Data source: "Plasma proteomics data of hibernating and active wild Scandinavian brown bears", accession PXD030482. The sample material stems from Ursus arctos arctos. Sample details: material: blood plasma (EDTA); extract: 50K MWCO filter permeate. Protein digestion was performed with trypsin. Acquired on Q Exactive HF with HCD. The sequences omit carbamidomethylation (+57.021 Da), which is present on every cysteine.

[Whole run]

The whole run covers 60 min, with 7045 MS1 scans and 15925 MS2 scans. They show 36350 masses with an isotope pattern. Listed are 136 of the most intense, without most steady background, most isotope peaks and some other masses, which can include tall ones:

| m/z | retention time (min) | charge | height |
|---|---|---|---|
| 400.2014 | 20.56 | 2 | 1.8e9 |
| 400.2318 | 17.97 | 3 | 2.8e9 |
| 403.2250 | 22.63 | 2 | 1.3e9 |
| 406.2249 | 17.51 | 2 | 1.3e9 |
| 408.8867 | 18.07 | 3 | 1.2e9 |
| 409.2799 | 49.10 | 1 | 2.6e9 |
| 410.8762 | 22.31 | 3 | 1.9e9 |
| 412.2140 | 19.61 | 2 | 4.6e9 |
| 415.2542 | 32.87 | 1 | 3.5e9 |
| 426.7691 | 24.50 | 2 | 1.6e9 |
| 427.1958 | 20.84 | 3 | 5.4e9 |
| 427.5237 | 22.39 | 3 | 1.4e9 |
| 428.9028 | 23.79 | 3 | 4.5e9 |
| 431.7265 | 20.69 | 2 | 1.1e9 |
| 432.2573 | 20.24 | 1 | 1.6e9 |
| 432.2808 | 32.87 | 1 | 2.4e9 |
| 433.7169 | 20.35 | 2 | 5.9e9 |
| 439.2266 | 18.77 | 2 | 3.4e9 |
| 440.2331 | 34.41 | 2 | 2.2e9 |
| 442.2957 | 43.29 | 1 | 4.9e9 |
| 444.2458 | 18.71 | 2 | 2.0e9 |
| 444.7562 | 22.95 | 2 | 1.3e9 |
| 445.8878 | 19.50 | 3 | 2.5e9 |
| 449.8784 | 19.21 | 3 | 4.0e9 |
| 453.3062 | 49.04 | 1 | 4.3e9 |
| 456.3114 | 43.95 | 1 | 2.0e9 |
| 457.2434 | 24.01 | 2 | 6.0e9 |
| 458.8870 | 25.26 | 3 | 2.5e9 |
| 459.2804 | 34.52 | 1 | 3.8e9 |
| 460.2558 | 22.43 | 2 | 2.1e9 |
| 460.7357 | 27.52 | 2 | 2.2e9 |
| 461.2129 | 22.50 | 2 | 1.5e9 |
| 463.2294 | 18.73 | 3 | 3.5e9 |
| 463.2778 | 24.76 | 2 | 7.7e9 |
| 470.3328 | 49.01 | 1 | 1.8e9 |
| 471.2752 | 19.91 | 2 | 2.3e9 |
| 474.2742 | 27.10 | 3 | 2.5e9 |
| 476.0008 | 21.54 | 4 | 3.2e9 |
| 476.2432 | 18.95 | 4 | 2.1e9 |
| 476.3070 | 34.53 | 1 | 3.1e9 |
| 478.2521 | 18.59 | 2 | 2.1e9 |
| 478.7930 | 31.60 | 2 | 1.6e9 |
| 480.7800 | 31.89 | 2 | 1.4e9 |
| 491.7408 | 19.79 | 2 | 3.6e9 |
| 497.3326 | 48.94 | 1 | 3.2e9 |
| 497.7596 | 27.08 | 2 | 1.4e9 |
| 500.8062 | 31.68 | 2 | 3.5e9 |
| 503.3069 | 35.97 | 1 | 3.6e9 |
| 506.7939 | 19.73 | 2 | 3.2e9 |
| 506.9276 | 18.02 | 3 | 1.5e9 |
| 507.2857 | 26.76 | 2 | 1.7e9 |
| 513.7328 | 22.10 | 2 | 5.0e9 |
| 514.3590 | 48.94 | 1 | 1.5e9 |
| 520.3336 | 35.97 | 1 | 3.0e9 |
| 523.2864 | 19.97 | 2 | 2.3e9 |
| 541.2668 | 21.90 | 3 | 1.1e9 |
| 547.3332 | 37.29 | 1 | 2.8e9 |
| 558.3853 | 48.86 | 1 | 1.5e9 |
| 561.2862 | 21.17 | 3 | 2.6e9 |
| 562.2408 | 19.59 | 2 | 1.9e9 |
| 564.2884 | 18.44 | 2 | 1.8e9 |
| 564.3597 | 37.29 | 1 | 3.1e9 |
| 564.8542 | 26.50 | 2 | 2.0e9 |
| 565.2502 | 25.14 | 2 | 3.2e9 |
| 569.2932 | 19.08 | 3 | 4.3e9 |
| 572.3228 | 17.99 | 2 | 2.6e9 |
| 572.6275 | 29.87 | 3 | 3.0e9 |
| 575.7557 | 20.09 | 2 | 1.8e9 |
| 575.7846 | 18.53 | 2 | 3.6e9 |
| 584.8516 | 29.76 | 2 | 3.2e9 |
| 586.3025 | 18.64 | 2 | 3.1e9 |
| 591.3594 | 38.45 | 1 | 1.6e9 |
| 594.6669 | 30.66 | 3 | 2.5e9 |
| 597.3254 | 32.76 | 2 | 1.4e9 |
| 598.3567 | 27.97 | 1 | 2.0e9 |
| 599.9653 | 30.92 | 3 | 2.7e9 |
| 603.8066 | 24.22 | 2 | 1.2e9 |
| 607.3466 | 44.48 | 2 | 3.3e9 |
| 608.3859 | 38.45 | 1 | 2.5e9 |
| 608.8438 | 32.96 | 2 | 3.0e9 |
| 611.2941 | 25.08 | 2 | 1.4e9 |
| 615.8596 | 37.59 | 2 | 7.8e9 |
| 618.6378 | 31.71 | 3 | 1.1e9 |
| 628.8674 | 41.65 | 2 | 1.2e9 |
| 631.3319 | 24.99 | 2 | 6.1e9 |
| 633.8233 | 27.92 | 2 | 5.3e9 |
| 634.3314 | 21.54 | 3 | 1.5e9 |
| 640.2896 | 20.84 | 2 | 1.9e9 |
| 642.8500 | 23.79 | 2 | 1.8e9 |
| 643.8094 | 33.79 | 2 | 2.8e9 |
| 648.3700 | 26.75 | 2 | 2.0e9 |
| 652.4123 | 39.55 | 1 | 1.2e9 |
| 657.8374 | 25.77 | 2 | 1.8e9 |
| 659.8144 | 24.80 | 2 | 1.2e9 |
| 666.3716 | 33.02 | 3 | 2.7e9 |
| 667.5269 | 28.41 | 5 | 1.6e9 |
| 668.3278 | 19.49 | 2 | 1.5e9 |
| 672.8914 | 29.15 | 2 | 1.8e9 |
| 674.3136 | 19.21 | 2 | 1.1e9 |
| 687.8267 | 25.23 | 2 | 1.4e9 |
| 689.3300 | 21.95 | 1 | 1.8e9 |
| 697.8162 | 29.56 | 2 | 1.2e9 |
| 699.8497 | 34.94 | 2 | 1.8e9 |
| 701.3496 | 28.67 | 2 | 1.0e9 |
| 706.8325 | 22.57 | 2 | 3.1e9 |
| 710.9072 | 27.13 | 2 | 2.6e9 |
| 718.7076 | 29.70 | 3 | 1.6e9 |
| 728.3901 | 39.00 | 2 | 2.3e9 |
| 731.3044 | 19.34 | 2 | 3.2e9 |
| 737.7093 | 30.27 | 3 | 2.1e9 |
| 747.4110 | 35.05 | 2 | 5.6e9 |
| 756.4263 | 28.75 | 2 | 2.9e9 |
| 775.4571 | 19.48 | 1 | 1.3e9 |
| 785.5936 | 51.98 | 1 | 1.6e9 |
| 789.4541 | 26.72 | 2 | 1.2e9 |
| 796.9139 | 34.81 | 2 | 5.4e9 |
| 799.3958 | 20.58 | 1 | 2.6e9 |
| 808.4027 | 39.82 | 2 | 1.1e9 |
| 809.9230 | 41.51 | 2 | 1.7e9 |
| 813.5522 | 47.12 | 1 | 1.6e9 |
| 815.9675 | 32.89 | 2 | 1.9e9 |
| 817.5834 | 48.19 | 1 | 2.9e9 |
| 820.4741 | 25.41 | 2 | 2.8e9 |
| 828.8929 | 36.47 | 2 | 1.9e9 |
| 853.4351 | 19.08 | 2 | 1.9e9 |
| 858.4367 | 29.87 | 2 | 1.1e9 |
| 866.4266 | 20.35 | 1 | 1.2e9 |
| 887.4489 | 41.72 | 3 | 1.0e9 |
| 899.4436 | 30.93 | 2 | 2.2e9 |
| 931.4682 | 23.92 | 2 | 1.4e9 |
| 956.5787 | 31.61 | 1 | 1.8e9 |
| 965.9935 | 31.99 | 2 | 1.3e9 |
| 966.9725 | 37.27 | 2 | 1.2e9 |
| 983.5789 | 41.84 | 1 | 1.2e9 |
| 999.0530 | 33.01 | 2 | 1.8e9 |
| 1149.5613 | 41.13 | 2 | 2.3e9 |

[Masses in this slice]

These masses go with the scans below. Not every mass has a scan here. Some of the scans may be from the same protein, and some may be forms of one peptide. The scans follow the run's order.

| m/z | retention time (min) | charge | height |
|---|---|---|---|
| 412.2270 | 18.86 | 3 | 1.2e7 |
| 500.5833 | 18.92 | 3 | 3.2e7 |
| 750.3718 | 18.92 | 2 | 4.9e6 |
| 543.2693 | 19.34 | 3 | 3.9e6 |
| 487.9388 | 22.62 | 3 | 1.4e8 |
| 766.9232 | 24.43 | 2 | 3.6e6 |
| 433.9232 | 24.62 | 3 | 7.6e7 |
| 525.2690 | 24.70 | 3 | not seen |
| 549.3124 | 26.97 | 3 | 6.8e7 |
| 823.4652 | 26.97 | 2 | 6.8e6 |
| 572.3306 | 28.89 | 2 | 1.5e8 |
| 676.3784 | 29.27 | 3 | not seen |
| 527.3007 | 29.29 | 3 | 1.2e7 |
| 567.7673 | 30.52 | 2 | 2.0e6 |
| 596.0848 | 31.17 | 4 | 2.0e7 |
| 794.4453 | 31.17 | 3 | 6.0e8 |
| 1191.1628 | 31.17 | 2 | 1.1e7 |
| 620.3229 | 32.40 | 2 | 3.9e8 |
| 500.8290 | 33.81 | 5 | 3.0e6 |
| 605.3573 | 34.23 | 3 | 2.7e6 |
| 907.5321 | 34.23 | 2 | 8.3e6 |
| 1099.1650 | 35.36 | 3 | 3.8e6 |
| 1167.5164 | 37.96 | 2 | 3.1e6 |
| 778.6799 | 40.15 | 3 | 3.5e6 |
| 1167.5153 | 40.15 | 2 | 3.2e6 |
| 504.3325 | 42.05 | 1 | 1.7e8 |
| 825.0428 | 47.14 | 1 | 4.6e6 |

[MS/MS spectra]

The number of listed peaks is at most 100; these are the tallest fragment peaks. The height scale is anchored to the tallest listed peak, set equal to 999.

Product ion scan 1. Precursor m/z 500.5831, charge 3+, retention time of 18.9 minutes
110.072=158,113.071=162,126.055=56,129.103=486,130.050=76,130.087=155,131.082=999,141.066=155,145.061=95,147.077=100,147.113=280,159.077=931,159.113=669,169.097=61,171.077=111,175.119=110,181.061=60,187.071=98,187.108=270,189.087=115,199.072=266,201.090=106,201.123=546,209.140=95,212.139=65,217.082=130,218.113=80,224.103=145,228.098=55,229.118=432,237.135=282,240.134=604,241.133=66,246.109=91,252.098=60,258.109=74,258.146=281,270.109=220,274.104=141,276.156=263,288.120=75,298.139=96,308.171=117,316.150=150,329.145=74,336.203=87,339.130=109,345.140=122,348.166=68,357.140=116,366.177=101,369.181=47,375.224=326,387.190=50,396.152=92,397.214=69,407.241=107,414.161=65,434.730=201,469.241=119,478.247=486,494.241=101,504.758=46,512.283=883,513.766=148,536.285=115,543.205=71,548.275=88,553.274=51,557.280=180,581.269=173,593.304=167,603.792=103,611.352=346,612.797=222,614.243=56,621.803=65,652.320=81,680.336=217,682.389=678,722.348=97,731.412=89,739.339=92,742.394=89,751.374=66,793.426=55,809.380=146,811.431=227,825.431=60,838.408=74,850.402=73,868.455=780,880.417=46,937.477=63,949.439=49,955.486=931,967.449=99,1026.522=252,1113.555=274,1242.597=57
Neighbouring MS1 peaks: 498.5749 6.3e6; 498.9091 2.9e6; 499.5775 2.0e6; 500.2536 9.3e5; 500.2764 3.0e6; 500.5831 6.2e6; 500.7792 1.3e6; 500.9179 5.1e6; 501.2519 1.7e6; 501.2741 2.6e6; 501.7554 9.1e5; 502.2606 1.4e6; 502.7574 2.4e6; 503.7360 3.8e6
Best hit: ASVESASGEAVHVEK - near certain
Protein: Alpha-2-HS-glycoprotein (AHSG, A0A384D8Z2, Ursus maritimus)
Ions assigned: 131.082 [a2] | 159.077 [b2] | 955.486 [y9] | 512.283 [y4] | 868.455 [y8] | 682.389 [y6] | 159.113 [internal SV-28] | 240.134 [b3-18] | 201.123 [internal VE-28] | 129.103 [y1-18] | 478.247 [y9^2] | 229.118 [internal VE] | 611.352 [y5] | 375.224 [y3] | 237.135 [internal VH] | 258.146 [b3] | 147.113 [y1] | 1113.555 [y11] | 187.108 [internal SV] | 199.072 [internal ES-18] | 276.156 [y2] | 1026.522 [y10] | 811.431 [y7] | 612.797 [b13^2] | 270.109 [internal ESA-18] | 434.730 [y8^2] | 557.280 [y11^2] | 110.072 [imm H] | 141.066 [b2-18] | 130.087 [y1-17] | 316.150 [internal SVE] | 513.766 [y10^2] | 274.104 [internal SGE] | 217.082 [internal ES] | 345.140 [internal ASGE] | 469.241 [y9-18^2] | 308.171 [internal AVH] | 189.087 [internal ES-28] | 407.241 [internal AVHV] | 603.792 [b13-18^2] | 366.177 [internal HVE] | 187.071 [internal GE] | 298.139 [internal SVE-18] | 209.140 [internal VH-28] | 145.061 [internal SG] | 246.109 [internal SAS] | 548.275 [y11-18^2] | 336.203 [internal VHV] | 288.120 [internal ESA] | 258.109 [internal GEA] | 397.214 [y7-18^2] | 348.166 [internal HVE-18] | 621.803 [y12^2] | 937.477 [y9-18] | 169.097 [internal SV-18] | 1242.597 [y12] | 793.426 [y7-18] | 228.098 [internal SAS-18] | 387.190 [b4] | 369.181 [b4-18] | 504.758 [y10-18^2]

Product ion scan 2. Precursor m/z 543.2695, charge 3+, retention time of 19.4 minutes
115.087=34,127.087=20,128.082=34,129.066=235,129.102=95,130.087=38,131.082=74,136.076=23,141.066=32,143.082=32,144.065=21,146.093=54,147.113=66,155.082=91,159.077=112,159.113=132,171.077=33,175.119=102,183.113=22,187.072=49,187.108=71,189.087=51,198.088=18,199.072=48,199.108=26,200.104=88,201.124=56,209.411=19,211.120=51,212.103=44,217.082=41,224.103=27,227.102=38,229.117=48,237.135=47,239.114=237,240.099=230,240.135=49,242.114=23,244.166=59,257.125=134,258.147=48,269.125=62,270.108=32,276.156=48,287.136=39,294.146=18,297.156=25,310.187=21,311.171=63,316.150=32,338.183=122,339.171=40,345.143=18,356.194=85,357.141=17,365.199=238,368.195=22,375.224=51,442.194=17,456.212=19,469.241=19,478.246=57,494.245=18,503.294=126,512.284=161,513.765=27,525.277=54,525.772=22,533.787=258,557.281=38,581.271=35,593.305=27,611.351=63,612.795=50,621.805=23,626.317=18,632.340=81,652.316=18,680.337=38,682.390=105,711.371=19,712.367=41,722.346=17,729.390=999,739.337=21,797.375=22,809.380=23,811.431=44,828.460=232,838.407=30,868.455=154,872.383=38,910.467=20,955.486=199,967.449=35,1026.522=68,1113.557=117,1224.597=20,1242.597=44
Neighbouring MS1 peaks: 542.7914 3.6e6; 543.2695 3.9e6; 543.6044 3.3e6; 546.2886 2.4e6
Compared with scan 1, the neutral mass is about 128.06 Da heavier. Shared peaks include scan 1's y9, y9^2, y10, y10^2, y11, y11^2, y12 and y12^2. Shifted by that mass: that scan's b2 to 287.136 (b4 here).
Best hit: GAASVESASGEAVHVEK - near certain
Protein: Alpha-2-HS-glycoprotein (AHSG, A0A384D8Z2, Ursus maritimus)
Ions assigned: 129.066 [b2] | 955.486 [y9] | 512.284 [y4] | 868.455 [y8] | 1113.557 [y11] | 682.390 [y6] | 129.102 [y1-18] | 200.104 [b3] | 1026.522 [y10] | 147.113 [y1] | 611.351 [y5] | 269.125 [b4-18] | 478.246 [y9^2] | 375.224 [y3] | 612.795 [y12-18^2] | 276.156 [y2] | 258.147 [y2-18] | 1242.597 [y12] | 811.431 [y7] | 287.136 [b4] | 130.087 [y1-17] | 557.281 [y11^2] | 316.150 [internal SVE] | 513.765 [y10^2] | 621.805 [y12^2] | 368.195 [b5-18] | 1224.597 [y12-18] | 469.241 [y9-18^2] | 345.143 [internal ASGE]

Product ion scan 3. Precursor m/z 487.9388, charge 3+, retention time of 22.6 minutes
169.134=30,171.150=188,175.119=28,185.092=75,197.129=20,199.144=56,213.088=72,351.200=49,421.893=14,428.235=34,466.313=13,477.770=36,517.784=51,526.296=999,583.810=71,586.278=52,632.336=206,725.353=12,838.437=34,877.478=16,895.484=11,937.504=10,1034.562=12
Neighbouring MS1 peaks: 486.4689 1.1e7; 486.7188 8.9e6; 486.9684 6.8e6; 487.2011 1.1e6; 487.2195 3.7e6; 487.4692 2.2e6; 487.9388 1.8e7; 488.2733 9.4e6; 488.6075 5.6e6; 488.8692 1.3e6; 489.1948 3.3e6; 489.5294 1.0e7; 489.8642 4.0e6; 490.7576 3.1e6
Best hit: VVPDPVLRPCPGR - near certain
Protein: Alpha-2-HS-glycoprotein (AHSG, A0A384D8Z2, Ursus maritimus)
Ions assigned: 526.296 [y9^2] | 632.336 [y11^2] | 171.150 [a2] | 185.092 [internal PD-28] | 213.088 [internal PD] | 583.810 [y10^2] | 199.144 [b2] | 586.278 [y5] | 517.784 [y9-17^2] | 477.770 [y8^2] | 428.235 [y7^2] | 838.437 [y7-17] | 169.134 [internal VP-28] | 175.119 [y1] | 197.129 [internal VP] | 421.893 [y11^3] | 466.313 [internal PVLR] | 1034.562 [y9-17] | 725.353 [y6-17] | 937.504 [y8-17]

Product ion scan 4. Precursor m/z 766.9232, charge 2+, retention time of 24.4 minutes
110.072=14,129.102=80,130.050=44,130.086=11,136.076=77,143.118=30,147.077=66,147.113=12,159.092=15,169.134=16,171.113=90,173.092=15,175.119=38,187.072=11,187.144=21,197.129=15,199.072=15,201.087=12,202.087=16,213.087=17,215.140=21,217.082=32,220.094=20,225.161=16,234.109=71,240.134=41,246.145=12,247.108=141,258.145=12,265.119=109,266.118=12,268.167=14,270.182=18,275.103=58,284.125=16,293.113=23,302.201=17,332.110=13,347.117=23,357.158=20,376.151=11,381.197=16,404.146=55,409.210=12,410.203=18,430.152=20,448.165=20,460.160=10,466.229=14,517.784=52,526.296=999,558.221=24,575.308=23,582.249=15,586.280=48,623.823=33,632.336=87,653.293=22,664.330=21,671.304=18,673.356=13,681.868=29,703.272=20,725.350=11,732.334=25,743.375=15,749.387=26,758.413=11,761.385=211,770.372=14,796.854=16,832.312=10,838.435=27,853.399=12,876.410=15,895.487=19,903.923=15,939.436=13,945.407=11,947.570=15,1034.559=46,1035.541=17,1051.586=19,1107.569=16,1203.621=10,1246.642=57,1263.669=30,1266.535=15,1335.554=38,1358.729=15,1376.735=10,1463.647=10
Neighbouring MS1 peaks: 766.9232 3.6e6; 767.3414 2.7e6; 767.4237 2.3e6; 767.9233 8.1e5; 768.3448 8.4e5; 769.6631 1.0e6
Against scan 3, this peptide measures about 71.04 Da heavier. Shared peaks include that scan's y1, y5, y9^2 and y11^2. Shifted by that mass: scan 3's b2 to 270.182 (b3 here).
Best hit: AVVPDPVLRPCPGR - likely
Protein: Alpha-2-HS-glycoprotein (AHSG, A0A384D8Z2, Ursus maritimus), if the peptide is right
Ions assigned: 526.296 [y9^2] | 171.113 [b2] | 632.336 [y11^2] | 1246.642 [y11-17] | 517.784 [y9-17^2] | 586.280 [y5] | 1034.559 [y9-17] | 175.119 [y1] | 623.823 [y11-17^2] | 143.118 [a2] | 1263.669 [y11] | 681.868 [y12^2] | 838.435 [y7-17] | 1051.586 [y9] | 270.182 [b3] | 213.087 [internal PD] | 169.134 [internal VP-28] | 197.129 [internal VP] | 947.570 [b9] | 1358.729 [b13] | 673.356 [y12-17^2] | 409.210 [internal VPDP] | 725.350 [y6-17] | 758.413 [precursor-17^2]

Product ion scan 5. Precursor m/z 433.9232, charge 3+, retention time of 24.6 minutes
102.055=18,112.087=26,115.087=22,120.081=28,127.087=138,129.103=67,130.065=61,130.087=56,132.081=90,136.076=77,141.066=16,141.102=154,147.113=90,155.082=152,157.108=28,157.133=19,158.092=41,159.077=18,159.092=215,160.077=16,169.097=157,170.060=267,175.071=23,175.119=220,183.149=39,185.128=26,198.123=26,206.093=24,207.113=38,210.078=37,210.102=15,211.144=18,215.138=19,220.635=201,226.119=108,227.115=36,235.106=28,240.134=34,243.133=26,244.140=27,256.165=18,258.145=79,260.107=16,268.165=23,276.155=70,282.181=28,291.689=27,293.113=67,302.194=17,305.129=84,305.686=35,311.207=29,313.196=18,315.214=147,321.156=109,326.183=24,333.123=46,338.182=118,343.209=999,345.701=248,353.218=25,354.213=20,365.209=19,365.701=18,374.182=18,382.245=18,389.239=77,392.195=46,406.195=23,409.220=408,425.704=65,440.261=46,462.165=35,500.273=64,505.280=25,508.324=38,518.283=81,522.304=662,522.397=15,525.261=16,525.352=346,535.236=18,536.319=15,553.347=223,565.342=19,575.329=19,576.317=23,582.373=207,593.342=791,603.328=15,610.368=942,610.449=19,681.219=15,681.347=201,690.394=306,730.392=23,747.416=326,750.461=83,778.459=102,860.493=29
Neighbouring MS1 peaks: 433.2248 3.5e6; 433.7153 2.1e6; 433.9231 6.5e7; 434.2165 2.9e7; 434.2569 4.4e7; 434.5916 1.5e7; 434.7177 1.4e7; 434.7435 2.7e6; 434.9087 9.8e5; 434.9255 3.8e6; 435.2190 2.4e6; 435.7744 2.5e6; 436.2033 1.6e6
Best hit: RSVPLGPALAYR - near certain
Protein: Alpha-2-HS-glycoprotein (AHSG, A0A384D8Z2, Ursus maritimus)
Ions assigned: 343.209 [b3] | 610.368 [b6] | 593.342 [y5] | 522.304 [y4] | 409.220 [y3] | 525.352 [a5] | 747.416 [y7] | 690.394 [y6] | 345.701 [y6^2] | 553.347 [b5] | 175.119 [y1] | 582.373 [a6] | 220.635 [b4^2] | 169.097 [internal PA] | 141.102 [internal PA-28] | 155.082 [internal GP] | 315.214 [a3] | 127.087 [internal GP-28] | 338.182 [y2] | 321.156 [y2-17] | 226.119 [internal GPA] | 778.459 [b8] | 750.461 [a8] | 136.076 [imm Y] | 440.261 [b4] | 392.195 [y3-17] | 158.092 [y1-17] | 183.149 [internal PL-28] | 207.113 [internal AY-28] | 227.115 [b2-17] | 305.686 [b6^2] | 860.493 [y8] | 157.108 [y1-18] | 282.181 [internal PAL] | 235.106 [internal AY] | 244.140 [b2] | 112.087 [imm R-17] | 185.128 [internal AL] | 505.280 [y4-17] | 353.218 [internal PALA] | 326.183 [b3-17] | 730.392 [y7-17] | 268.165 [internal PLG] | 576.317 [y5-17] | 354.213 [b7^2] | 157.133 [internal AL-28] | 211.144 [internal PL] | 365.701 [y7-17^2] | 256.165 [internal ALA] | 536.319 [b5-17]

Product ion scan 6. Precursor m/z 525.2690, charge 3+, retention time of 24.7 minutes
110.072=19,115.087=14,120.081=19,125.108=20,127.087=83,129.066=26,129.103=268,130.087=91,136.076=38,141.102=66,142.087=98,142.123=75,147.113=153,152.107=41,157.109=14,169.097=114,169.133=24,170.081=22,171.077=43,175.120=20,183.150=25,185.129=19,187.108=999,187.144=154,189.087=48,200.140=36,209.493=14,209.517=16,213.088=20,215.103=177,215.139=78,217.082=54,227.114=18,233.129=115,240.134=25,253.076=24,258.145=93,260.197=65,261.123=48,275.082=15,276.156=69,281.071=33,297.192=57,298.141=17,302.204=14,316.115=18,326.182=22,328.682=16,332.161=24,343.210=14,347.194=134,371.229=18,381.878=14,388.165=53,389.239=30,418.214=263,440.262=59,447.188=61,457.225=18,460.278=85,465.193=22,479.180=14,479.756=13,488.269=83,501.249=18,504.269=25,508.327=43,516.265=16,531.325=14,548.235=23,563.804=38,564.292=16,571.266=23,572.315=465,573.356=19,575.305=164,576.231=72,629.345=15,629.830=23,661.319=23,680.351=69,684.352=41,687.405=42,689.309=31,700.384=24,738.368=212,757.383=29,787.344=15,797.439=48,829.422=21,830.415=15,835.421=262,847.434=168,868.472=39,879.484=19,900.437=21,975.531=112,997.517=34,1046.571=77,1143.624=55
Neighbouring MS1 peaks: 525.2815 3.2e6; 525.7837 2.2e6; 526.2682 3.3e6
Best hit: DVTDPAKCNLLAEK - near certain
Protein: Alpha-2-HS-glycoprotein (AHSG, A0A384D8Z2, Ursus maritimus)
Ions assigned: 187.108 [a2] | 572.315 [y10^2] | 129.103 [y1-18] | 215.103 [b2] | 847.434 [y7] | 147.113 [y1] | 347.194 [y3] | 169.097 [internal PA] | 975.531 [y8] | 258.145 [y2-18] | 130.087 [y1-17] | 460.278 [y4] | 488.269 [y8^2] | 1046.571 [y9] | 276.156 [y2] | 680.351 [y12^2] | 141.102 [internal PA-28] | 297.192 [internal PAK] | 1143.624 [y10] | 217.082 [internal TD] | 388.165 [internal CNL] | 189.087 [internal TD-28] | 687.405 [y6] | 684.352 [internal PAKCNL] | 563.804 [y10-17^2] | 200.140 [internal AK] | 571.266 [internal PAKCN] | 629.830 [y11^2] | 829.422 [y7-18] | 213.088 [internal DP] | 185.129 [internal LA] | 573.356 [y5] | 501.249 [internal CNLL] | 457.225 [internal PAKC] | 298.141 [b3-18] | 516.265 [internal KCNL] | 275.082 [internal CN] | 830.415 [y7-17] | 479.756 [y8-17^2]
Probably co-isolated: LTPYADELK, 2+, precursor 525.28. Ions: 215.139 [b2] | 260.197 [y2] | 389.239 [y3] | 504.269 [y4] | 575.305 [y5] | 661.319 [b6] | 738.368 [y6] | 835.421 [y7]

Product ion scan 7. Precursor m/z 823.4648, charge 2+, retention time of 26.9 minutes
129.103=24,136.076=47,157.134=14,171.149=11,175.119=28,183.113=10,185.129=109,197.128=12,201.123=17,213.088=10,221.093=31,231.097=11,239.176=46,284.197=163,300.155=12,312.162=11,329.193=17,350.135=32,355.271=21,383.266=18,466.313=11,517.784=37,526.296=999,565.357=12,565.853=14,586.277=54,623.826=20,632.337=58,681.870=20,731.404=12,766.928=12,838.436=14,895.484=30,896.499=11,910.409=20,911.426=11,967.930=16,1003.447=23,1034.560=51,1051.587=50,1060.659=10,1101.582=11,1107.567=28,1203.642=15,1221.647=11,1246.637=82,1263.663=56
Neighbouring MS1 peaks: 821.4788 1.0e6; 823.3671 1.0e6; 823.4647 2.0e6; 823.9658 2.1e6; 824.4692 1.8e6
Against scan 3, the neutral mass is about 184.12 Da heavier. The peaks in common include that scan's y1, y5, y9^2 and y11^2. Moved by the same mass: scan 3's b2 to 383.266 (b4 here).
Best hit: IAVVPDPVLRPCPGR - near certain
Protein: Alpha-2-HS-glycoprotein (AHSG, A0A384D8Z2, Ursus maritimus)
Ions assigned: 526.296 [y9^2] | 284.197 [b3] | 185.129 [b2] | 1246.637 [y11-17] | 632.337 [y11^2] | 1263.663 [y11] | 586.277 [y5] | 1034.560 [y9-17] | 1051.587 [y9] | 517.784 [y9-17^2] | 175.119 [y1] | 355.271 [a4] | 623.826 [y11-17^2] | 681.870 [y12^2] | 383.266 [b4] | 329.193 [y3] | 157.134 [a2] | 838.436 [y7-17] | 766.928 [y14^2] | 197.128 [internal VP] | 731.404 [y13^2] | 466.313 [internal PVLR] | 1060.659 [b10] | 213.088 [internal PD]

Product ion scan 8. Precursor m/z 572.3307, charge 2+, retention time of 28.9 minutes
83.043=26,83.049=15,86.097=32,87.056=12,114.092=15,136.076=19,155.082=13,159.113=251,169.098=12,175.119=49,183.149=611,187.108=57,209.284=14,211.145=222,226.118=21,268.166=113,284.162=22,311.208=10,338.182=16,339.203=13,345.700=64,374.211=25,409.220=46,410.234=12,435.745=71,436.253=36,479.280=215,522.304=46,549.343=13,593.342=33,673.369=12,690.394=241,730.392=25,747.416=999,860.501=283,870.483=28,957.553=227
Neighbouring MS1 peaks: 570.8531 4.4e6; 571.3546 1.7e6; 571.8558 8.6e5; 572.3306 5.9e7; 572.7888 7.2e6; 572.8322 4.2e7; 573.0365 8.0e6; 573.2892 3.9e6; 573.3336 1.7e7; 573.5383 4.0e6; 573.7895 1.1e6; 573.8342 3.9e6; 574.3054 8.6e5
Against scan 5, the neutral mass is about 156.10 Da lighter. Shared peaks include that scan's y2, y3, y4, y5, y6, y6^2, y7 and y8. Moved by the same mass: scan 5's b3 to 187.108 (b2 here), b4 to 284.162 (b3 here).
Best hit: SVPLGPALAYR - near certain
Protein: Alpha-2-HS-glycoprotein (AHSG, A0A384D8Z2, Ursus maritimus)
Ions assigned: 747.416 [y7] | 183.149 [internal PL-28] | 860.501 [y8] | 159.113 [a2] | 690.394 [y6] | 957.553 [y9] | 211.145 [internal PL] | 479.280 [y9^2] | 268.166 [internal PLG] | 345.700 [y6^2] | 187.108 [b2] | 175.119 [y1] | 409.220 [y3] | 522.304 [y4] | 436.253 [b5-18] | 593.342 [y5] | 86.097 [imm L/I] | 730.392 [y7-17] | 374.211 [y7^2] | 284.162 [b3] | 226.118 [internal GPA] | 136.076 [imm Y] | 338.182 [y2] | 155.082 [internal GP] | 549.343 [internal PLGPAL] | 339.203 [internal LGPA] | 673.369 [y6-17] | 169.098 [b2-18]

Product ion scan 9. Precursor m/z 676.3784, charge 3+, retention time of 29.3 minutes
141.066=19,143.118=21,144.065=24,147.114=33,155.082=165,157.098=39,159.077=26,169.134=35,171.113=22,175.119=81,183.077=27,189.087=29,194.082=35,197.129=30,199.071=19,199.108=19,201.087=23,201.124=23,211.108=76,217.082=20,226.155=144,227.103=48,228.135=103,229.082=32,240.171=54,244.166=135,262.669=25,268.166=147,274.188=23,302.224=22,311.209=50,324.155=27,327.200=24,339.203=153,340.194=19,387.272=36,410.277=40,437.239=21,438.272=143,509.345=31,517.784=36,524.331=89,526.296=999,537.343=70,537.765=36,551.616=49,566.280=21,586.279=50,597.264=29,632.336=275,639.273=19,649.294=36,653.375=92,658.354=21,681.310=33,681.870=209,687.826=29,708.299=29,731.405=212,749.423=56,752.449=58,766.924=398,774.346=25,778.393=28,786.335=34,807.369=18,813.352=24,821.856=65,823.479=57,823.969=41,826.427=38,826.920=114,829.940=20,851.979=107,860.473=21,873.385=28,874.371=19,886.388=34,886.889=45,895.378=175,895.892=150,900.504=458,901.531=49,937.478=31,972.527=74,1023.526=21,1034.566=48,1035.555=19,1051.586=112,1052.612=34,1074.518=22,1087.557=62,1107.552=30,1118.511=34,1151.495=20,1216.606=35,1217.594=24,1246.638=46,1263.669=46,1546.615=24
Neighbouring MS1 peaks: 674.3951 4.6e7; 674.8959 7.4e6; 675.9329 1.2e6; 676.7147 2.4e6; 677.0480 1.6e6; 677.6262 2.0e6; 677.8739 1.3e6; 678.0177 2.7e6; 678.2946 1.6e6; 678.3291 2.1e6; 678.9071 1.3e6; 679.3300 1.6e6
Against scan 7, this peptide measures about 381.20 Da heavier. The peaks in common include that scan's y5, y9, y9^2, y11, y11^2, y12^2, y13^2 and y14^2.
Best hit: VQPGIAVVPDPVLRPCPGR - near certain
Protein: Alpha-2-HS-glycoprotein (AHSG, A0A384D8Z2, Ursus maritimus)
Ions assigned: 526.296 [y9^2] | 900.504 [y17^2] | 766.924 [y14^2] | 632.336 [y11^2] | 731.405 [y13^2] | 681.870 [y12^2] | 155.082 [internal PG] | 339.203 [internal PGIA] | 268.166 [internal PGI] | 438.272 [internal PGIAV] | 1051.586 [y9] | 851.979 [y16^2] | 228.135 [b2] | 175.119 [y1] | 211.108 [b2-17] | 537.343 [internal PGIAVV] | 586.279 [y5] | 1034.566 [y9-17] | 1263.669 [y11] | 1246.638 [y11-17] | 517.784 [y9-17^2] | 169.134 [internal VP-28] | 197.129 [internal VP] | 171.113 [internal GI] | 143.118 [internal GI-28]

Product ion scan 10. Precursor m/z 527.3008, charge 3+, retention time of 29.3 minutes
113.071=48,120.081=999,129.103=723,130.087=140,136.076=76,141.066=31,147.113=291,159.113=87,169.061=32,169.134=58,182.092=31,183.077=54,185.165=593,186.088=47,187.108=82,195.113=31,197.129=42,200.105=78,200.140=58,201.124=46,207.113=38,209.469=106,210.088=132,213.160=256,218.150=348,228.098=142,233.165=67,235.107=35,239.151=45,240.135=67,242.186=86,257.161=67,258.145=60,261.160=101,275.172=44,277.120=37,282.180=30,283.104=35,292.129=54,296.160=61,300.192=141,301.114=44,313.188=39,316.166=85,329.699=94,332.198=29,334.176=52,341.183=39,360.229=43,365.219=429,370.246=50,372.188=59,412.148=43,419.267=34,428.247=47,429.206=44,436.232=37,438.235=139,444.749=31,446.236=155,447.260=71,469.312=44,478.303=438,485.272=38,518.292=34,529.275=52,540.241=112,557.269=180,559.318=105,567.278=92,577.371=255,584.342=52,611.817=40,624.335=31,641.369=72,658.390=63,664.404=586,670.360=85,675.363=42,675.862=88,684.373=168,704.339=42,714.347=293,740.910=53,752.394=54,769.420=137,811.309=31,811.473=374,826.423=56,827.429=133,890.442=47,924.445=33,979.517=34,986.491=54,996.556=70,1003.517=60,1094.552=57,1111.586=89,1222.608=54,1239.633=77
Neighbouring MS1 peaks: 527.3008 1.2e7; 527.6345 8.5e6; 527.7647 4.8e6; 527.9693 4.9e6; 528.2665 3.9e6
Best hit: VLKQDGQFSVLFAK - near certain
Protein: Alpha-2-HS-glycoprotein (AHSG, A0A384D8Z2, Ursus maritimus)
Ions assigned: 120.081 [imm F] | 129.103 [y1-18] | 185.165 [a2] | 664.404 [y6] | 478.303 [y4] | 365.219 [y3] | 811.473 [y7] | 218.150 [y2] | 147.113 [y1] | 213.160 [b2] | 577.371 [y5] | 684.373 [y12^2] | 300.192 [internal SVL] | 130.087 [y1-17] | 769.420 [b7] | 261.160 [internal LF] | 1111.586 [y10] | 675.862 [y12-17^2] | 159.113 [internal SV-28] | 242.186 [internal LK] | 316.166 [internal FSV-18] | 187.108 [internal SV] | 1239.633 [y11] | 641.369 [b6] | 447.260 [internal FSVL] | 996.556 [y9] | 233.165 [internal LF-28] | 257.161 [internal KQ] | 1003.517 [b9] | 372.188 [internal KQD] | 200.140 [y2-18] | 1094.552 [y10-17] | 1222.608 [y11-17] | 752.394 [b7-17] | 986.491 [b9-17] | 740.910 [y13^2] | 584.342 [b5] | 334.176 [internal FSV] | 370.246 [internal LKQ] | 186.088 [internal GQ] | 201.124 [y2-17] | 429.206 [internal KQDG] | 469.312 [b4] | 301.114 [internal QDG] | 360.229 [internal VLF] | 675.363 [y12-18^2] | 611.817 [y11-17^2] | 207.113 [internal FS-28] | 485.272 [internal LKQD] | 235.107 [internal FS] | 979.517 [y9-17] | 624.335 [b6-17] | 282.180 [internal SVL-18] | 332.198 [internal LFA]

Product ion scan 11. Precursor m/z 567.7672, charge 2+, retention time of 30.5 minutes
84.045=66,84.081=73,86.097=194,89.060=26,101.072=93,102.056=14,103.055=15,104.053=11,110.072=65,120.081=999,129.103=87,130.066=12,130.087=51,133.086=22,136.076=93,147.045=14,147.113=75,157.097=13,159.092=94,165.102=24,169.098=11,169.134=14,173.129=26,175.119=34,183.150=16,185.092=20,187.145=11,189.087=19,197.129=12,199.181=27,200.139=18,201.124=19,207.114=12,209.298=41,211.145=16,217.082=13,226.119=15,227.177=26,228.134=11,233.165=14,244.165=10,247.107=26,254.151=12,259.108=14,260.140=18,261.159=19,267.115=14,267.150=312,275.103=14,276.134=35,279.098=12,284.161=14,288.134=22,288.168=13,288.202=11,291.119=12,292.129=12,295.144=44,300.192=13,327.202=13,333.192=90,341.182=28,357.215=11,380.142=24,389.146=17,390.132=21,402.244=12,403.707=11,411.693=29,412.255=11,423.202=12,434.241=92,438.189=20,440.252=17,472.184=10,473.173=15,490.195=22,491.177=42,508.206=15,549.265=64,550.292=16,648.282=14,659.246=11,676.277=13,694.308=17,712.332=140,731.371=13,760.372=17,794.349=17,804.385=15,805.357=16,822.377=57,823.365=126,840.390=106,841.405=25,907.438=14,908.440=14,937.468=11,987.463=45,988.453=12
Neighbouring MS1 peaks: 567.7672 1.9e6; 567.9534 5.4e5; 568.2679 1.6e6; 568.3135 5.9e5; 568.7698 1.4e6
Best hit: FFQYDTWK - near certain
Protein: Insulin-like growth factor 2 (IGF2, A0A452S4M1, Ursus americanus)
Ions assigned: 120.081 [imm F] | 267.150 [a2] | 712.332 [y5] | 823.365 [y6-17] | 840.390 [y6] | 159.092 [imm W] | 136.076 [imm Y] | 101.072 [imm Q] | 434.241 [y3] | 333.192 [y2] | 129.103 [y1-18] | 147.113 [y1] | 84.081 [imm K-17] | 84.045 [imm Q-17] | 549.265 [y4] | 822.377 [y6-18] | 130.087 [y1-17] | 987.463 [y7] | 295.144 [b2] | 276.134 [internal FQ] | 411.693 [y6-18^2] | 288.134 [internal TW] | 189.087 [internal DT-28] | 260.140 [internal TW-28] | 508.206 [internal QYDT] | 217.082 [internal DT] | 292.129 [internal QY] | 423.202 [b3] | 279.098 [internal YD]

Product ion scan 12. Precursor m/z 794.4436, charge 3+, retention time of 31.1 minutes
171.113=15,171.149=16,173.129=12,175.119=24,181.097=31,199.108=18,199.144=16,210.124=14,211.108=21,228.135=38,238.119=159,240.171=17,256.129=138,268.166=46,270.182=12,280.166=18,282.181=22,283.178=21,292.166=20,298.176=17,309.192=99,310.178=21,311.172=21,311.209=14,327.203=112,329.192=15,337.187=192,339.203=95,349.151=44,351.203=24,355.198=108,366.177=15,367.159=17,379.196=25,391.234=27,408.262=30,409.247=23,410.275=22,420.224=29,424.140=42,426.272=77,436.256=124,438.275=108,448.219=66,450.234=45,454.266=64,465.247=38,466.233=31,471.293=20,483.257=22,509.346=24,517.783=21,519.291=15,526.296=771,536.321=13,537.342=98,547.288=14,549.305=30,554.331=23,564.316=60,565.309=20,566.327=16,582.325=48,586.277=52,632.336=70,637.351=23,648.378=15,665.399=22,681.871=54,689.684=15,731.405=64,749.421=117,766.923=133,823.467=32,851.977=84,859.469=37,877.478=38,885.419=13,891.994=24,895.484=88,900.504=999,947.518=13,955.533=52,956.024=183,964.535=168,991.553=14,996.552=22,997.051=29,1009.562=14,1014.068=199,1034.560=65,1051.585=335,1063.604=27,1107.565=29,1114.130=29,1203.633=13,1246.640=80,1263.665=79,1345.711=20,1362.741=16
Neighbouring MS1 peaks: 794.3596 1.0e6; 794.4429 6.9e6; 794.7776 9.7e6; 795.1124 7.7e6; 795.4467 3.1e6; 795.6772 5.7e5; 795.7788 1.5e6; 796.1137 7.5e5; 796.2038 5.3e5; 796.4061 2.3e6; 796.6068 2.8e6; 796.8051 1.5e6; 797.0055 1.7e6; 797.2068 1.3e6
Relative to scan 9, the neutral mass is about 354.20 Da heavier. Shared peaks include scan 9's y9^2, y11, y11^2, y12^2, y13^2, y14^2, y16^2 and y17^2. Moved by the same mass: that scan's b2 to 582.325 (b6 here).
Best hit: GPTVVQPGIAVVPDPVLRPCPGR - near certain
Protein: Alpha-2-HS-glycoprotein (AHSG, A0A384D8Z2, Ursus maritimus)
Ions assigned: 900.504 [y17^2] | 526.296 [y9^2] | 1051.585 [y9] | 1014.068 [y19^2] | 337.187 [b4-18] | 956.024 [y18-17^2] | 964.535 [y18^2] | 238.119 [b3-18] | 256.129 [b3] | 766.923 [y14^2] | 436.256 [b5-18] | 327.203 [a4] | 438.275 [internal PGIAV] | 355.198 [b4] | 537.342 [internal PGIAVV] | 339.203 [internal PGIA] | 851.977 [y16^2] | 1246.640 [y11-17] | 1263.665 [y11] | 426.272 [a5] | 632.336 [y11^2] | 1034.560 [y9-17] | 454.266 [b5] | 731.405 [y13^2] | 564.316 [b6-18] | 681.871 [y12^2] | 586.277 [y5] | 955.533 [y18-18^2] | 582.325 [b6] | 268.166 [internal PGI] | 228.135 [a3] | 823.467 [y15^2] | 181.097 [internal PT-18] | 1114.130 [y21^2] | 1063.604 [y20^2] | 891.994 [y17-17^2] | 175.119 [y1] | 554.331 [a6] | 517.783 [y9-17^2] | 1345.711 [y12-17] | 199.108 [internal PT] | 280.166 [internal PTV-18] | 298.176 [internal PTV] | 1362.741 [y12] | 171.149 [internal VV-28] | 199.144 [internal VV] | 171.113 [internal GI] | 329.192 [y3] | 270.182 [internal AVV]

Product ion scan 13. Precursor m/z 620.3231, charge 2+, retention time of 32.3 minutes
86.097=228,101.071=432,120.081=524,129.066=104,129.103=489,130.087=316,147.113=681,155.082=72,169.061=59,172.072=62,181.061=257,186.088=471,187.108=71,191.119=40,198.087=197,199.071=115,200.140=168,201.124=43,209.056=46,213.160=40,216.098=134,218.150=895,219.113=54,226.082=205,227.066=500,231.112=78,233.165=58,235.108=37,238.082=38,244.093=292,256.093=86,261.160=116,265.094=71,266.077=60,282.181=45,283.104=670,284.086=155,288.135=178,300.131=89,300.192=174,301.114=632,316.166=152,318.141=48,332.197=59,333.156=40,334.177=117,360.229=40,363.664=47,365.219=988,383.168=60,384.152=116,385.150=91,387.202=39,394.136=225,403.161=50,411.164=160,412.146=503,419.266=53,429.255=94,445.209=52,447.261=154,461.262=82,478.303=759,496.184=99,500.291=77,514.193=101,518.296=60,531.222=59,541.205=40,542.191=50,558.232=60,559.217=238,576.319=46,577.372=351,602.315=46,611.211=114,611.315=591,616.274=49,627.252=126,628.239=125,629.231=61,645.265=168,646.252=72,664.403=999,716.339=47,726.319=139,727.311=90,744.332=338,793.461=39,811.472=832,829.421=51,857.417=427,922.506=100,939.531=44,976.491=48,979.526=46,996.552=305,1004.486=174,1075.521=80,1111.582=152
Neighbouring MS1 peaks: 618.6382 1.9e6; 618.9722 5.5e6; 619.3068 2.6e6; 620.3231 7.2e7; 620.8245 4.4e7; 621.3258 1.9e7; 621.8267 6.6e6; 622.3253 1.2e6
Relative to scan 10, the neutral mass is about 340.25 Da lighter. The peaks in common include that scan's y2, y3, y4, y5, y6, y7, y9 and y10. Shifted by that mass: scan 10's b5 to 244.093 (b2 here), b6 to 301.114 (b3 here).
Best hit: QDGQFSVLFAK - near certain
Protein: Alpha-2-HS-glycoprotein (AHSG, A0A384D8Z2, Ursus maritimus)
Ions assigned: 664.403 [y6] | 365.219 [y3] | 218.150 [y2] | 811.472 [y7] | 478.303 [y4] | 147.113 [y1] | 283.104 [b3-18] | 301.114 [b3] | 611.315 [precursor-18^2] | 120.081 [imm F] | 412.146 [b4-17] | 227.066 [b2-17] | 129.103 [y1-18] | 186.088 [internal GQ] | 101.071 [a1] | 857.417 [b8-18] | 577.372 [y5] | 744.332 [b7-18] | 130.087 [y1-17] | 996.552 [y9] | 244.093 [b2] | 559.217 [b5-17] | 86.097 [imm L/I] | 226.082 [b2-18] | 300.192 [internal SVL] | 1004.486 [b9-18] | 645.265 [b6-18] | 200.140 [y2-18] | 411.164 [b4-18] | 284.086 [b3-17] | 447.261 [internal FSVL] | 1111.582 [y10] | 316.166 [internal FSV-18] | 216.098 [a2] | 334.177 [internal FSV] | 261.160 [internal LF] | 922.506 [y8-17] | 461.262 [y8-18^2] | 1075.521 [b10-18] | 646.252 [b6-17] | 187.108 [internal SV] | 558.232 [b5-18] | 332.197 [internal LFA] | 233.165 [internal LF-28] | 219.113 [internal FA] | 979.526 [y9-17] | 282.181 [internal SVL-18] | 939.531 [y8] | 201.124 [y2-17] | 213.160 [internal VL] | 360.229 [internal VLF] | 333.156 [internal GQF] | 191.119 [internal FA-28] | 793.461 [y7-18] | 235.108 [internal FS]

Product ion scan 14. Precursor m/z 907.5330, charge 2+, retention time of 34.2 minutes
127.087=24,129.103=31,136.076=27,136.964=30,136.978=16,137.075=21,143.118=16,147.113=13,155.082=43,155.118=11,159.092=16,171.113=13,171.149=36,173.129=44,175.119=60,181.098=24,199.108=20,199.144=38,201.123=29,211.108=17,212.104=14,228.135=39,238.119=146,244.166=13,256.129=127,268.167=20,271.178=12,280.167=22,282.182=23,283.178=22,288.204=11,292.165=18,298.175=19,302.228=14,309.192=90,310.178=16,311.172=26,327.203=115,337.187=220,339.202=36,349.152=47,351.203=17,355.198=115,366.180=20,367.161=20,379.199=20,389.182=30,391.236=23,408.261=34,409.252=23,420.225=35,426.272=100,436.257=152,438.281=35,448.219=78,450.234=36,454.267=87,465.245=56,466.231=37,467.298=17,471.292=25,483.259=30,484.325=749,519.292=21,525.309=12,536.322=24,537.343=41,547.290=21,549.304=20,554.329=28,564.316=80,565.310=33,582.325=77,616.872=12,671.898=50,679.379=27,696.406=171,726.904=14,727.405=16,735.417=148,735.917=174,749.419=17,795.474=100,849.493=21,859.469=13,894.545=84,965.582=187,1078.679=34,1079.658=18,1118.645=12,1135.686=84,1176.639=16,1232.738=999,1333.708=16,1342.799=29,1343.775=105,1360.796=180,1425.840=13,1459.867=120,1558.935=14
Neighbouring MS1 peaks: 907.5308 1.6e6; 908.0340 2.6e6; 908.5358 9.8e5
Compared with scan 12, this peptide measures about 567.26 Da lighter. Recurring here: that scan's b3, b4, b5, b6 and y1. Moved by the same mass, divided by the ion's charge: that scan's y9 to 484.325 (y4 here), y11 to 696.406 (y6 here), y12 to 795.474 (y7 here), y17^2 to 616.872 (y12^2 here).
Best hit: GPTVVQPGIAVVPDPVLR - near certain
Protein: Alpha-2-HS-glycoprotein (AHSG, A0A384D8Z2, Ursus maritimus)
Ions assigned: 1232.738 [y12] | 484.325 [y4] | 337.187 [b4-18] | 965.582 [y9] | 1360.796 [y13] | 696.406 [y6] | 436.257 [b5-18] | 238.119 [b3-18] | 256.129 [b3] | 1459.867 [y14] | 355.198 [b4] | 327.203 [a4] | 1343.775 [y13-17] | 426.272 [a5] | 795.474 [y7] | 454.267 [b5] | 1135.686 [y11] | 894.545 [y8] | 564.316 [b6-18] | 582.325 [b6] | 175.119 [y1] | 671.898 [y13-18^2] | 173.129 [internal TV-28] | 155.082 [b2] | 537.343 [internal PGIAVV] | 228.135 [a3] | 199.144 [internal VV] | 171.149 [internal VV-28] | 339.202 [internal PGIA] | 201.123 [internal TV] | 554.329 [a6] | 679.379 [b7] | 127.087 [a2] | 181.098 [internal PT-18] | 280.167 [internal PTV-18] | 199.108 [internal PT] | 268.167 [internal PGI] | 298.175 [internal PTV] | 467.298 [y4-17] | 143.118 [internal GI-28] | 1558.935 [y15] | 171.113 [internal GI] | 616.872 [y12^2] | 271.178 [y2-17] | 288.204 [y2]

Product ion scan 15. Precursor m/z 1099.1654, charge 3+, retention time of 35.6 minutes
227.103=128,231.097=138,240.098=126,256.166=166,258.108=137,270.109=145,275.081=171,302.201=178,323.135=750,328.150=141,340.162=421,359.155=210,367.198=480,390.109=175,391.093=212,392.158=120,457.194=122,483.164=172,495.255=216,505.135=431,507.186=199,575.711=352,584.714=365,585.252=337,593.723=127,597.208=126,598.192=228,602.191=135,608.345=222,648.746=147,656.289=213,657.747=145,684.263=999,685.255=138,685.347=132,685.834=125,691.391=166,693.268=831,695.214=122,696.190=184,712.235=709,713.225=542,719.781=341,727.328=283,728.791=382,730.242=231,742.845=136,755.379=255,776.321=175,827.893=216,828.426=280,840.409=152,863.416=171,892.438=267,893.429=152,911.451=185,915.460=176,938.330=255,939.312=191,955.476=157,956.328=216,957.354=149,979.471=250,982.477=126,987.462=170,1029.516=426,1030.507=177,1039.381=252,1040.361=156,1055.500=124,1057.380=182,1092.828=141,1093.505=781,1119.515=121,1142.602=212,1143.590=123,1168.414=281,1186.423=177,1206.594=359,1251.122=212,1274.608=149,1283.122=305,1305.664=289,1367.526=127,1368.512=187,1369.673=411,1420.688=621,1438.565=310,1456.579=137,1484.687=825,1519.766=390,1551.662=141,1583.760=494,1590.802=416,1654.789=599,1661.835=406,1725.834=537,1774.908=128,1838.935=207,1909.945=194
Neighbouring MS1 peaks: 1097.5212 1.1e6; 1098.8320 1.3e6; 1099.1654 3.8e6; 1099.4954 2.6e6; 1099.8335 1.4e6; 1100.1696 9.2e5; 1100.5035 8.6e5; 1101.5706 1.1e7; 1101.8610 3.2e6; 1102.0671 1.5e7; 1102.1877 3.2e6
Best hit: QPNCDDPETEQAALAAVDYINSHM[Oxidation]LQGYK as its M+1 isotope - near certain
Protein: Alpha-2-HS-glycoprotein (AHSG, A0A384D8Z2, Ursus maritimus)
Ions assigned: 1484.687 [y12] | 1093.505 [y9] | 323.135 [b3-17] | 712.235 [b6-18] | 1420.688 [y12-64] | 1654.789 [y14] | 713.225 [b6-17] | 1725.834 [y15] | 1583.760 [y13] | 367.198 [y3] | 505.135 [internal NCDD] | 1029.516 [y9-64] | 340.162 [b3] | 1590.802 [y14-64] | 1369.673 [y11] | 1661.835 [y15-64] | 1206.594 [y10] | 585.252 [internal PETEQ] | 1438.565 [b13-18] | 1283.122 [y23^2] | 1305.664 [y11-64] | 1168.414 [b10-18] | 892.438 [y7] | 938.330 [b8-18] | 755.379 [y6] | 1039.381 [b9-18] | 979.471 [y8] | 730.242 [b6] | 598.192 [b5-17] | 608.345 [y5] | 495.255 [y4] | 827.893 [y14^2] | 956.328 [b8] | 656.289 [internal PETEQA] | 391.093 [internal CDD] | 1142.602 [y10-64] | 1251.122 [y23-64^2] | 359.155 [internal TEQ] | 1838.935 [y16] | 1909.945 [y17] | 939.312 [b8-17] | 1368.512 [b12-17] | 911.451 [y16-17^2] | 1057.380 [b9] | 1186.423 [b10] | 390.109 [internal NCD] | 483.164 [b4-17] | 863.416 [y15^2] | 275.081 [internal NC] | 256.166 [internal AAL] | 955.476 [y17^2] | 1040.361 [b9-17] | 1274.608 [y23-17^2] | 328.150 [internal PET] | 1092.828 [precursor-18^3] | 1551.662 [b14-18] | 231.097 [internal ET] | 258.108 [internal EQ] | 1456.579 [b13] | 742.845 [y12^2] | 602.191 [internal PNCDD] | 227.103 [internal PE] | 1774.908 [y16-64] | 1367.526 [b12-18] | 982.477 [y18-17^2] | 597.208 [b5-18] | 240.098 [internal EQ-18] | 457.194 [internal PETE]

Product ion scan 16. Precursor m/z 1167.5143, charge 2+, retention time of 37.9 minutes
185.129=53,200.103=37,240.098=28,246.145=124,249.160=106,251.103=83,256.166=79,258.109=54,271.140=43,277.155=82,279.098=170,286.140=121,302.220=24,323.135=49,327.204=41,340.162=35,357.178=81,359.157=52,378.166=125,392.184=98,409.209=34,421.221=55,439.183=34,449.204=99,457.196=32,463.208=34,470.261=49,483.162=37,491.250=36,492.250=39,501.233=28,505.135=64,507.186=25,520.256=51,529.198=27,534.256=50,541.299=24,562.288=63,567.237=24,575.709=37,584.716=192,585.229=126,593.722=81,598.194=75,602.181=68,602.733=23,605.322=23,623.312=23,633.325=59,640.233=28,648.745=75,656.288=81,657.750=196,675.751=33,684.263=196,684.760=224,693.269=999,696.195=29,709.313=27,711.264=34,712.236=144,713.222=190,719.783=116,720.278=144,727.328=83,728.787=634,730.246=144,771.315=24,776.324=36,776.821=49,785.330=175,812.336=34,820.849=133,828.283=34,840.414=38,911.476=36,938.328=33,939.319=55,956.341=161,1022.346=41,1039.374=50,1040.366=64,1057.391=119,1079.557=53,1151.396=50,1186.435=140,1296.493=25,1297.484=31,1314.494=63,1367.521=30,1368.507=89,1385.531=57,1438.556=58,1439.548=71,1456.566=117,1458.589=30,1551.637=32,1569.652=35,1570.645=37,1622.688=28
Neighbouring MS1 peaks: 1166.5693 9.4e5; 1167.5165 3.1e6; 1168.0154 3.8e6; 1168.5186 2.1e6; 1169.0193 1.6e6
Best hit: QPNCDDPETEQAALAAVDYIN - near certain
Protein: Alpha-2-HS-glycoprotein (AHSG, A0A384D8Z2, Ursus maritimus)
Ions assigned: 713.222 [b6-17] | 956.341 [b8] | 712.236 [b6-18] | 730.246 [b6] | 1186.435 [b10] | 378.166 [internal VDY] | 246.145 [y2] | 286.140 [internal AVD] | 1057.391 [b9] | 1456.566 [b13] | 449.204 [internal AVDY] | 392.184 [y3-17] | 1368.507 [b12-17] | 656.288 [internal PETEQA] | 357.178 [internal AAVD] | 256.166 [internal AAL] | 598.194 [b5-17] | 1439.548 [b13-17] | 505.135 [internal NCDD] | 1040.366 [b9-17] | 1314.494 [b11] | 1438.556 [b13-18] | 1385.531 [b12] | 939.319 [b8-17] | 359.157 [internal TEQ] | 1039.374 [b9-18] | 323.135 [b3-17] | 271.140 [internal QAA] | 327.204 [internal AALA] | 1570.645 [b14+i] | 483.162 [b4-17] | 491.250 [internal VDYI] | 1569.652 [b14] | 340.162 [b3] | 409.209 [y3] | 938.328 [b8-18] | 457.196 [internal PETE] | 1551.637 [b14-18] | 1367.521 [b12-18] | 1622.688 [b15-18] | 1296.493 [b11-18]

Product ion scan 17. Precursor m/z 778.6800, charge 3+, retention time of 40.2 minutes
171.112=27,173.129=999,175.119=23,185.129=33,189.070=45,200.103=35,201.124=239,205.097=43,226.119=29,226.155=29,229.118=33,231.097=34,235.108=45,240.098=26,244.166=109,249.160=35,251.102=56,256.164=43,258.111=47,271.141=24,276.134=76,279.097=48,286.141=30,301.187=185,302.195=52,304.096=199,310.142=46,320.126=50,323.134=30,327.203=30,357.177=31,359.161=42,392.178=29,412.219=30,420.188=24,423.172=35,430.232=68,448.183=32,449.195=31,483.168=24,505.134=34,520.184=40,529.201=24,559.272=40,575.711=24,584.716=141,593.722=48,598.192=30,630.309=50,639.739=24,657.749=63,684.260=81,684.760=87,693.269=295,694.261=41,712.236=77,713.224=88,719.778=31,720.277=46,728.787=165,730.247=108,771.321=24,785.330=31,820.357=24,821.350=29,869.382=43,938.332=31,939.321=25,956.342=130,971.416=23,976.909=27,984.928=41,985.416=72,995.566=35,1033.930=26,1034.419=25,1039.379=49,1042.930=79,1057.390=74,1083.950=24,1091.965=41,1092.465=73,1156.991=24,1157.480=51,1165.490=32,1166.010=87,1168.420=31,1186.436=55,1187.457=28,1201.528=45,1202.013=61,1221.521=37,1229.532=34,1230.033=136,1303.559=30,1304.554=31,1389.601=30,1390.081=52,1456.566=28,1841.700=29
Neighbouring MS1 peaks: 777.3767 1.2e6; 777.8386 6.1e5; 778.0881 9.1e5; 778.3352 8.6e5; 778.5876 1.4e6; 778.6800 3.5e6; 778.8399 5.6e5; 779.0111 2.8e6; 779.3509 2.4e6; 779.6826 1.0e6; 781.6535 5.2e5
The same neutral mass as scan 16, at another charge, but 2 min later. Recurring here: scan 16's b6, b8, b9, b10 and b13.
Best hit: QPNCDDPETEQAALAAVDYIN - very likely
Protein: Alpha-2-HS-glycoprotein (AHSG, A0A384D8Z2, Ursus maritimus)
Ions assigned: 956.342 [b8] | 730.247 [b6] | 713.224 [b6-17] | 712.236 [b6-18] | 1057.390 [b9] | 1186.436 [b10] | 1039.379 [b9-18] | 229.118 [y2-17] | 1168.420 [b10-18] | 938.332 [b8-18] | 598.192 [b5-17] | 323.134 [b3-17] | 392.178 [y3-17] | 226.119 [b2] | 1456.566 [b13] | 939.321 [b8-17] | 483.168 [b4-17]

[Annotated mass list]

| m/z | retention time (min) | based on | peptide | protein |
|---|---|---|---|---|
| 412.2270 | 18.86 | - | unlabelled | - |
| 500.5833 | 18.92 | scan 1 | ASVESASGEAVHVEK | AHSG |
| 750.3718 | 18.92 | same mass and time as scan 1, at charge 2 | ASVESASGEAVHVEK | AHSG |
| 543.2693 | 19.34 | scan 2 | GAASVESASGEAVHVEK | AHSG |
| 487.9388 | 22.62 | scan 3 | VVPDPVLRPCPGR | AHSG |
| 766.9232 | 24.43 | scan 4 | AVVPDPVLRPCPGR (uncertain) | AHSG, if the peptide is right |
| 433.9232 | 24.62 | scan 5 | RSVPLGPALAYR | AHSG |
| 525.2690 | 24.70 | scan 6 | DVTDPAKCNLLAEK | AHSG |
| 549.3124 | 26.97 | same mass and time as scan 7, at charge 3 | IAVVPDPVLRPCPGR | AHSG |
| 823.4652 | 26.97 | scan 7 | IAVVPDPVLRPCPGR | AHSG |
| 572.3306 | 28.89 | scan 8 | SVPLGPALAYR | AHSG |
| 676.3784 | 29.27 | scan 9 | VQPGIAVVPDPVLRPCPGR | AHSG |
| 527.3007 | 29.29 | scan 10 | VLKQDGQFSVLFAK | AHSG |
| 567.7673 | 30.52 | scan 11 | FFQYDTWK | IGF2 |
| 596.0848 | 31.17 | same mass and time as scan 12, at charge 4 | GPTVVQPGIAVVPDPVLRPCPGR | AHSG |
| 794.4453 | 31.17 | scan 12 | GPTVVQPGIAVVPDPVLRPCPGR | AHSG |
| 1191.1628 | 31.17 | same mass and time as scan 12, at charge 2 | GPTVVQPGIAVVPDPVLRPCPGR | AHSG |
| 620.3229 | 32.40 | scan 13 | QDGQFSVLFAK | AHSG |
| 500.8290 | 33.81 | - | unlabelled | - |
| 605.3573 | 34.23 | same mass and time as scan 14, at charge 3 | GPTVVQPGIAVVPDPVLR | AHSG |
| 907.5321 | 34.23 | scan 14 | GPTVVQPGIAVVPDPVLR | AHSG |
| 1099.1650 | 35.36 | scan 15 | QPNCDDPETEQAALAAVDYINSHM[Oxidation]LQGYK as its M+1 isotope | AHSG |
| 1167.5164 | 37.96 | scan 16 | QPNCDDPETEQAALAAVDYIN | AHSG |
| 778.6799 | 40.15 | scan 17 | QPNCDDPETEQAALAAVDYIN | AHSG |
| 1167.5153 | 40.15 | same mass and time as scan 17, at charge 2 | QPNCDDPETEQAALAAVDYIN | AHSG |
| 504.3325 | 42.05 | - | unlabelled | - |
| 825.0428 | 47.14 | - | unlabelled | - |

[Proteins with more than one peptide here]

- Scans 1, 2, 3, 5, 6, 7, 8, 9, 10, 12, 13, 14, 15, 16 and 17: 14 peptides of Alpha-2-HS-glycoprotein (AHSG, A0A384D8Z2, Ursus maritimus). These scans cover residues 17-57, 118-131, 212-225 and 319-358 of its 364 residues. Scan 4 may belong here too.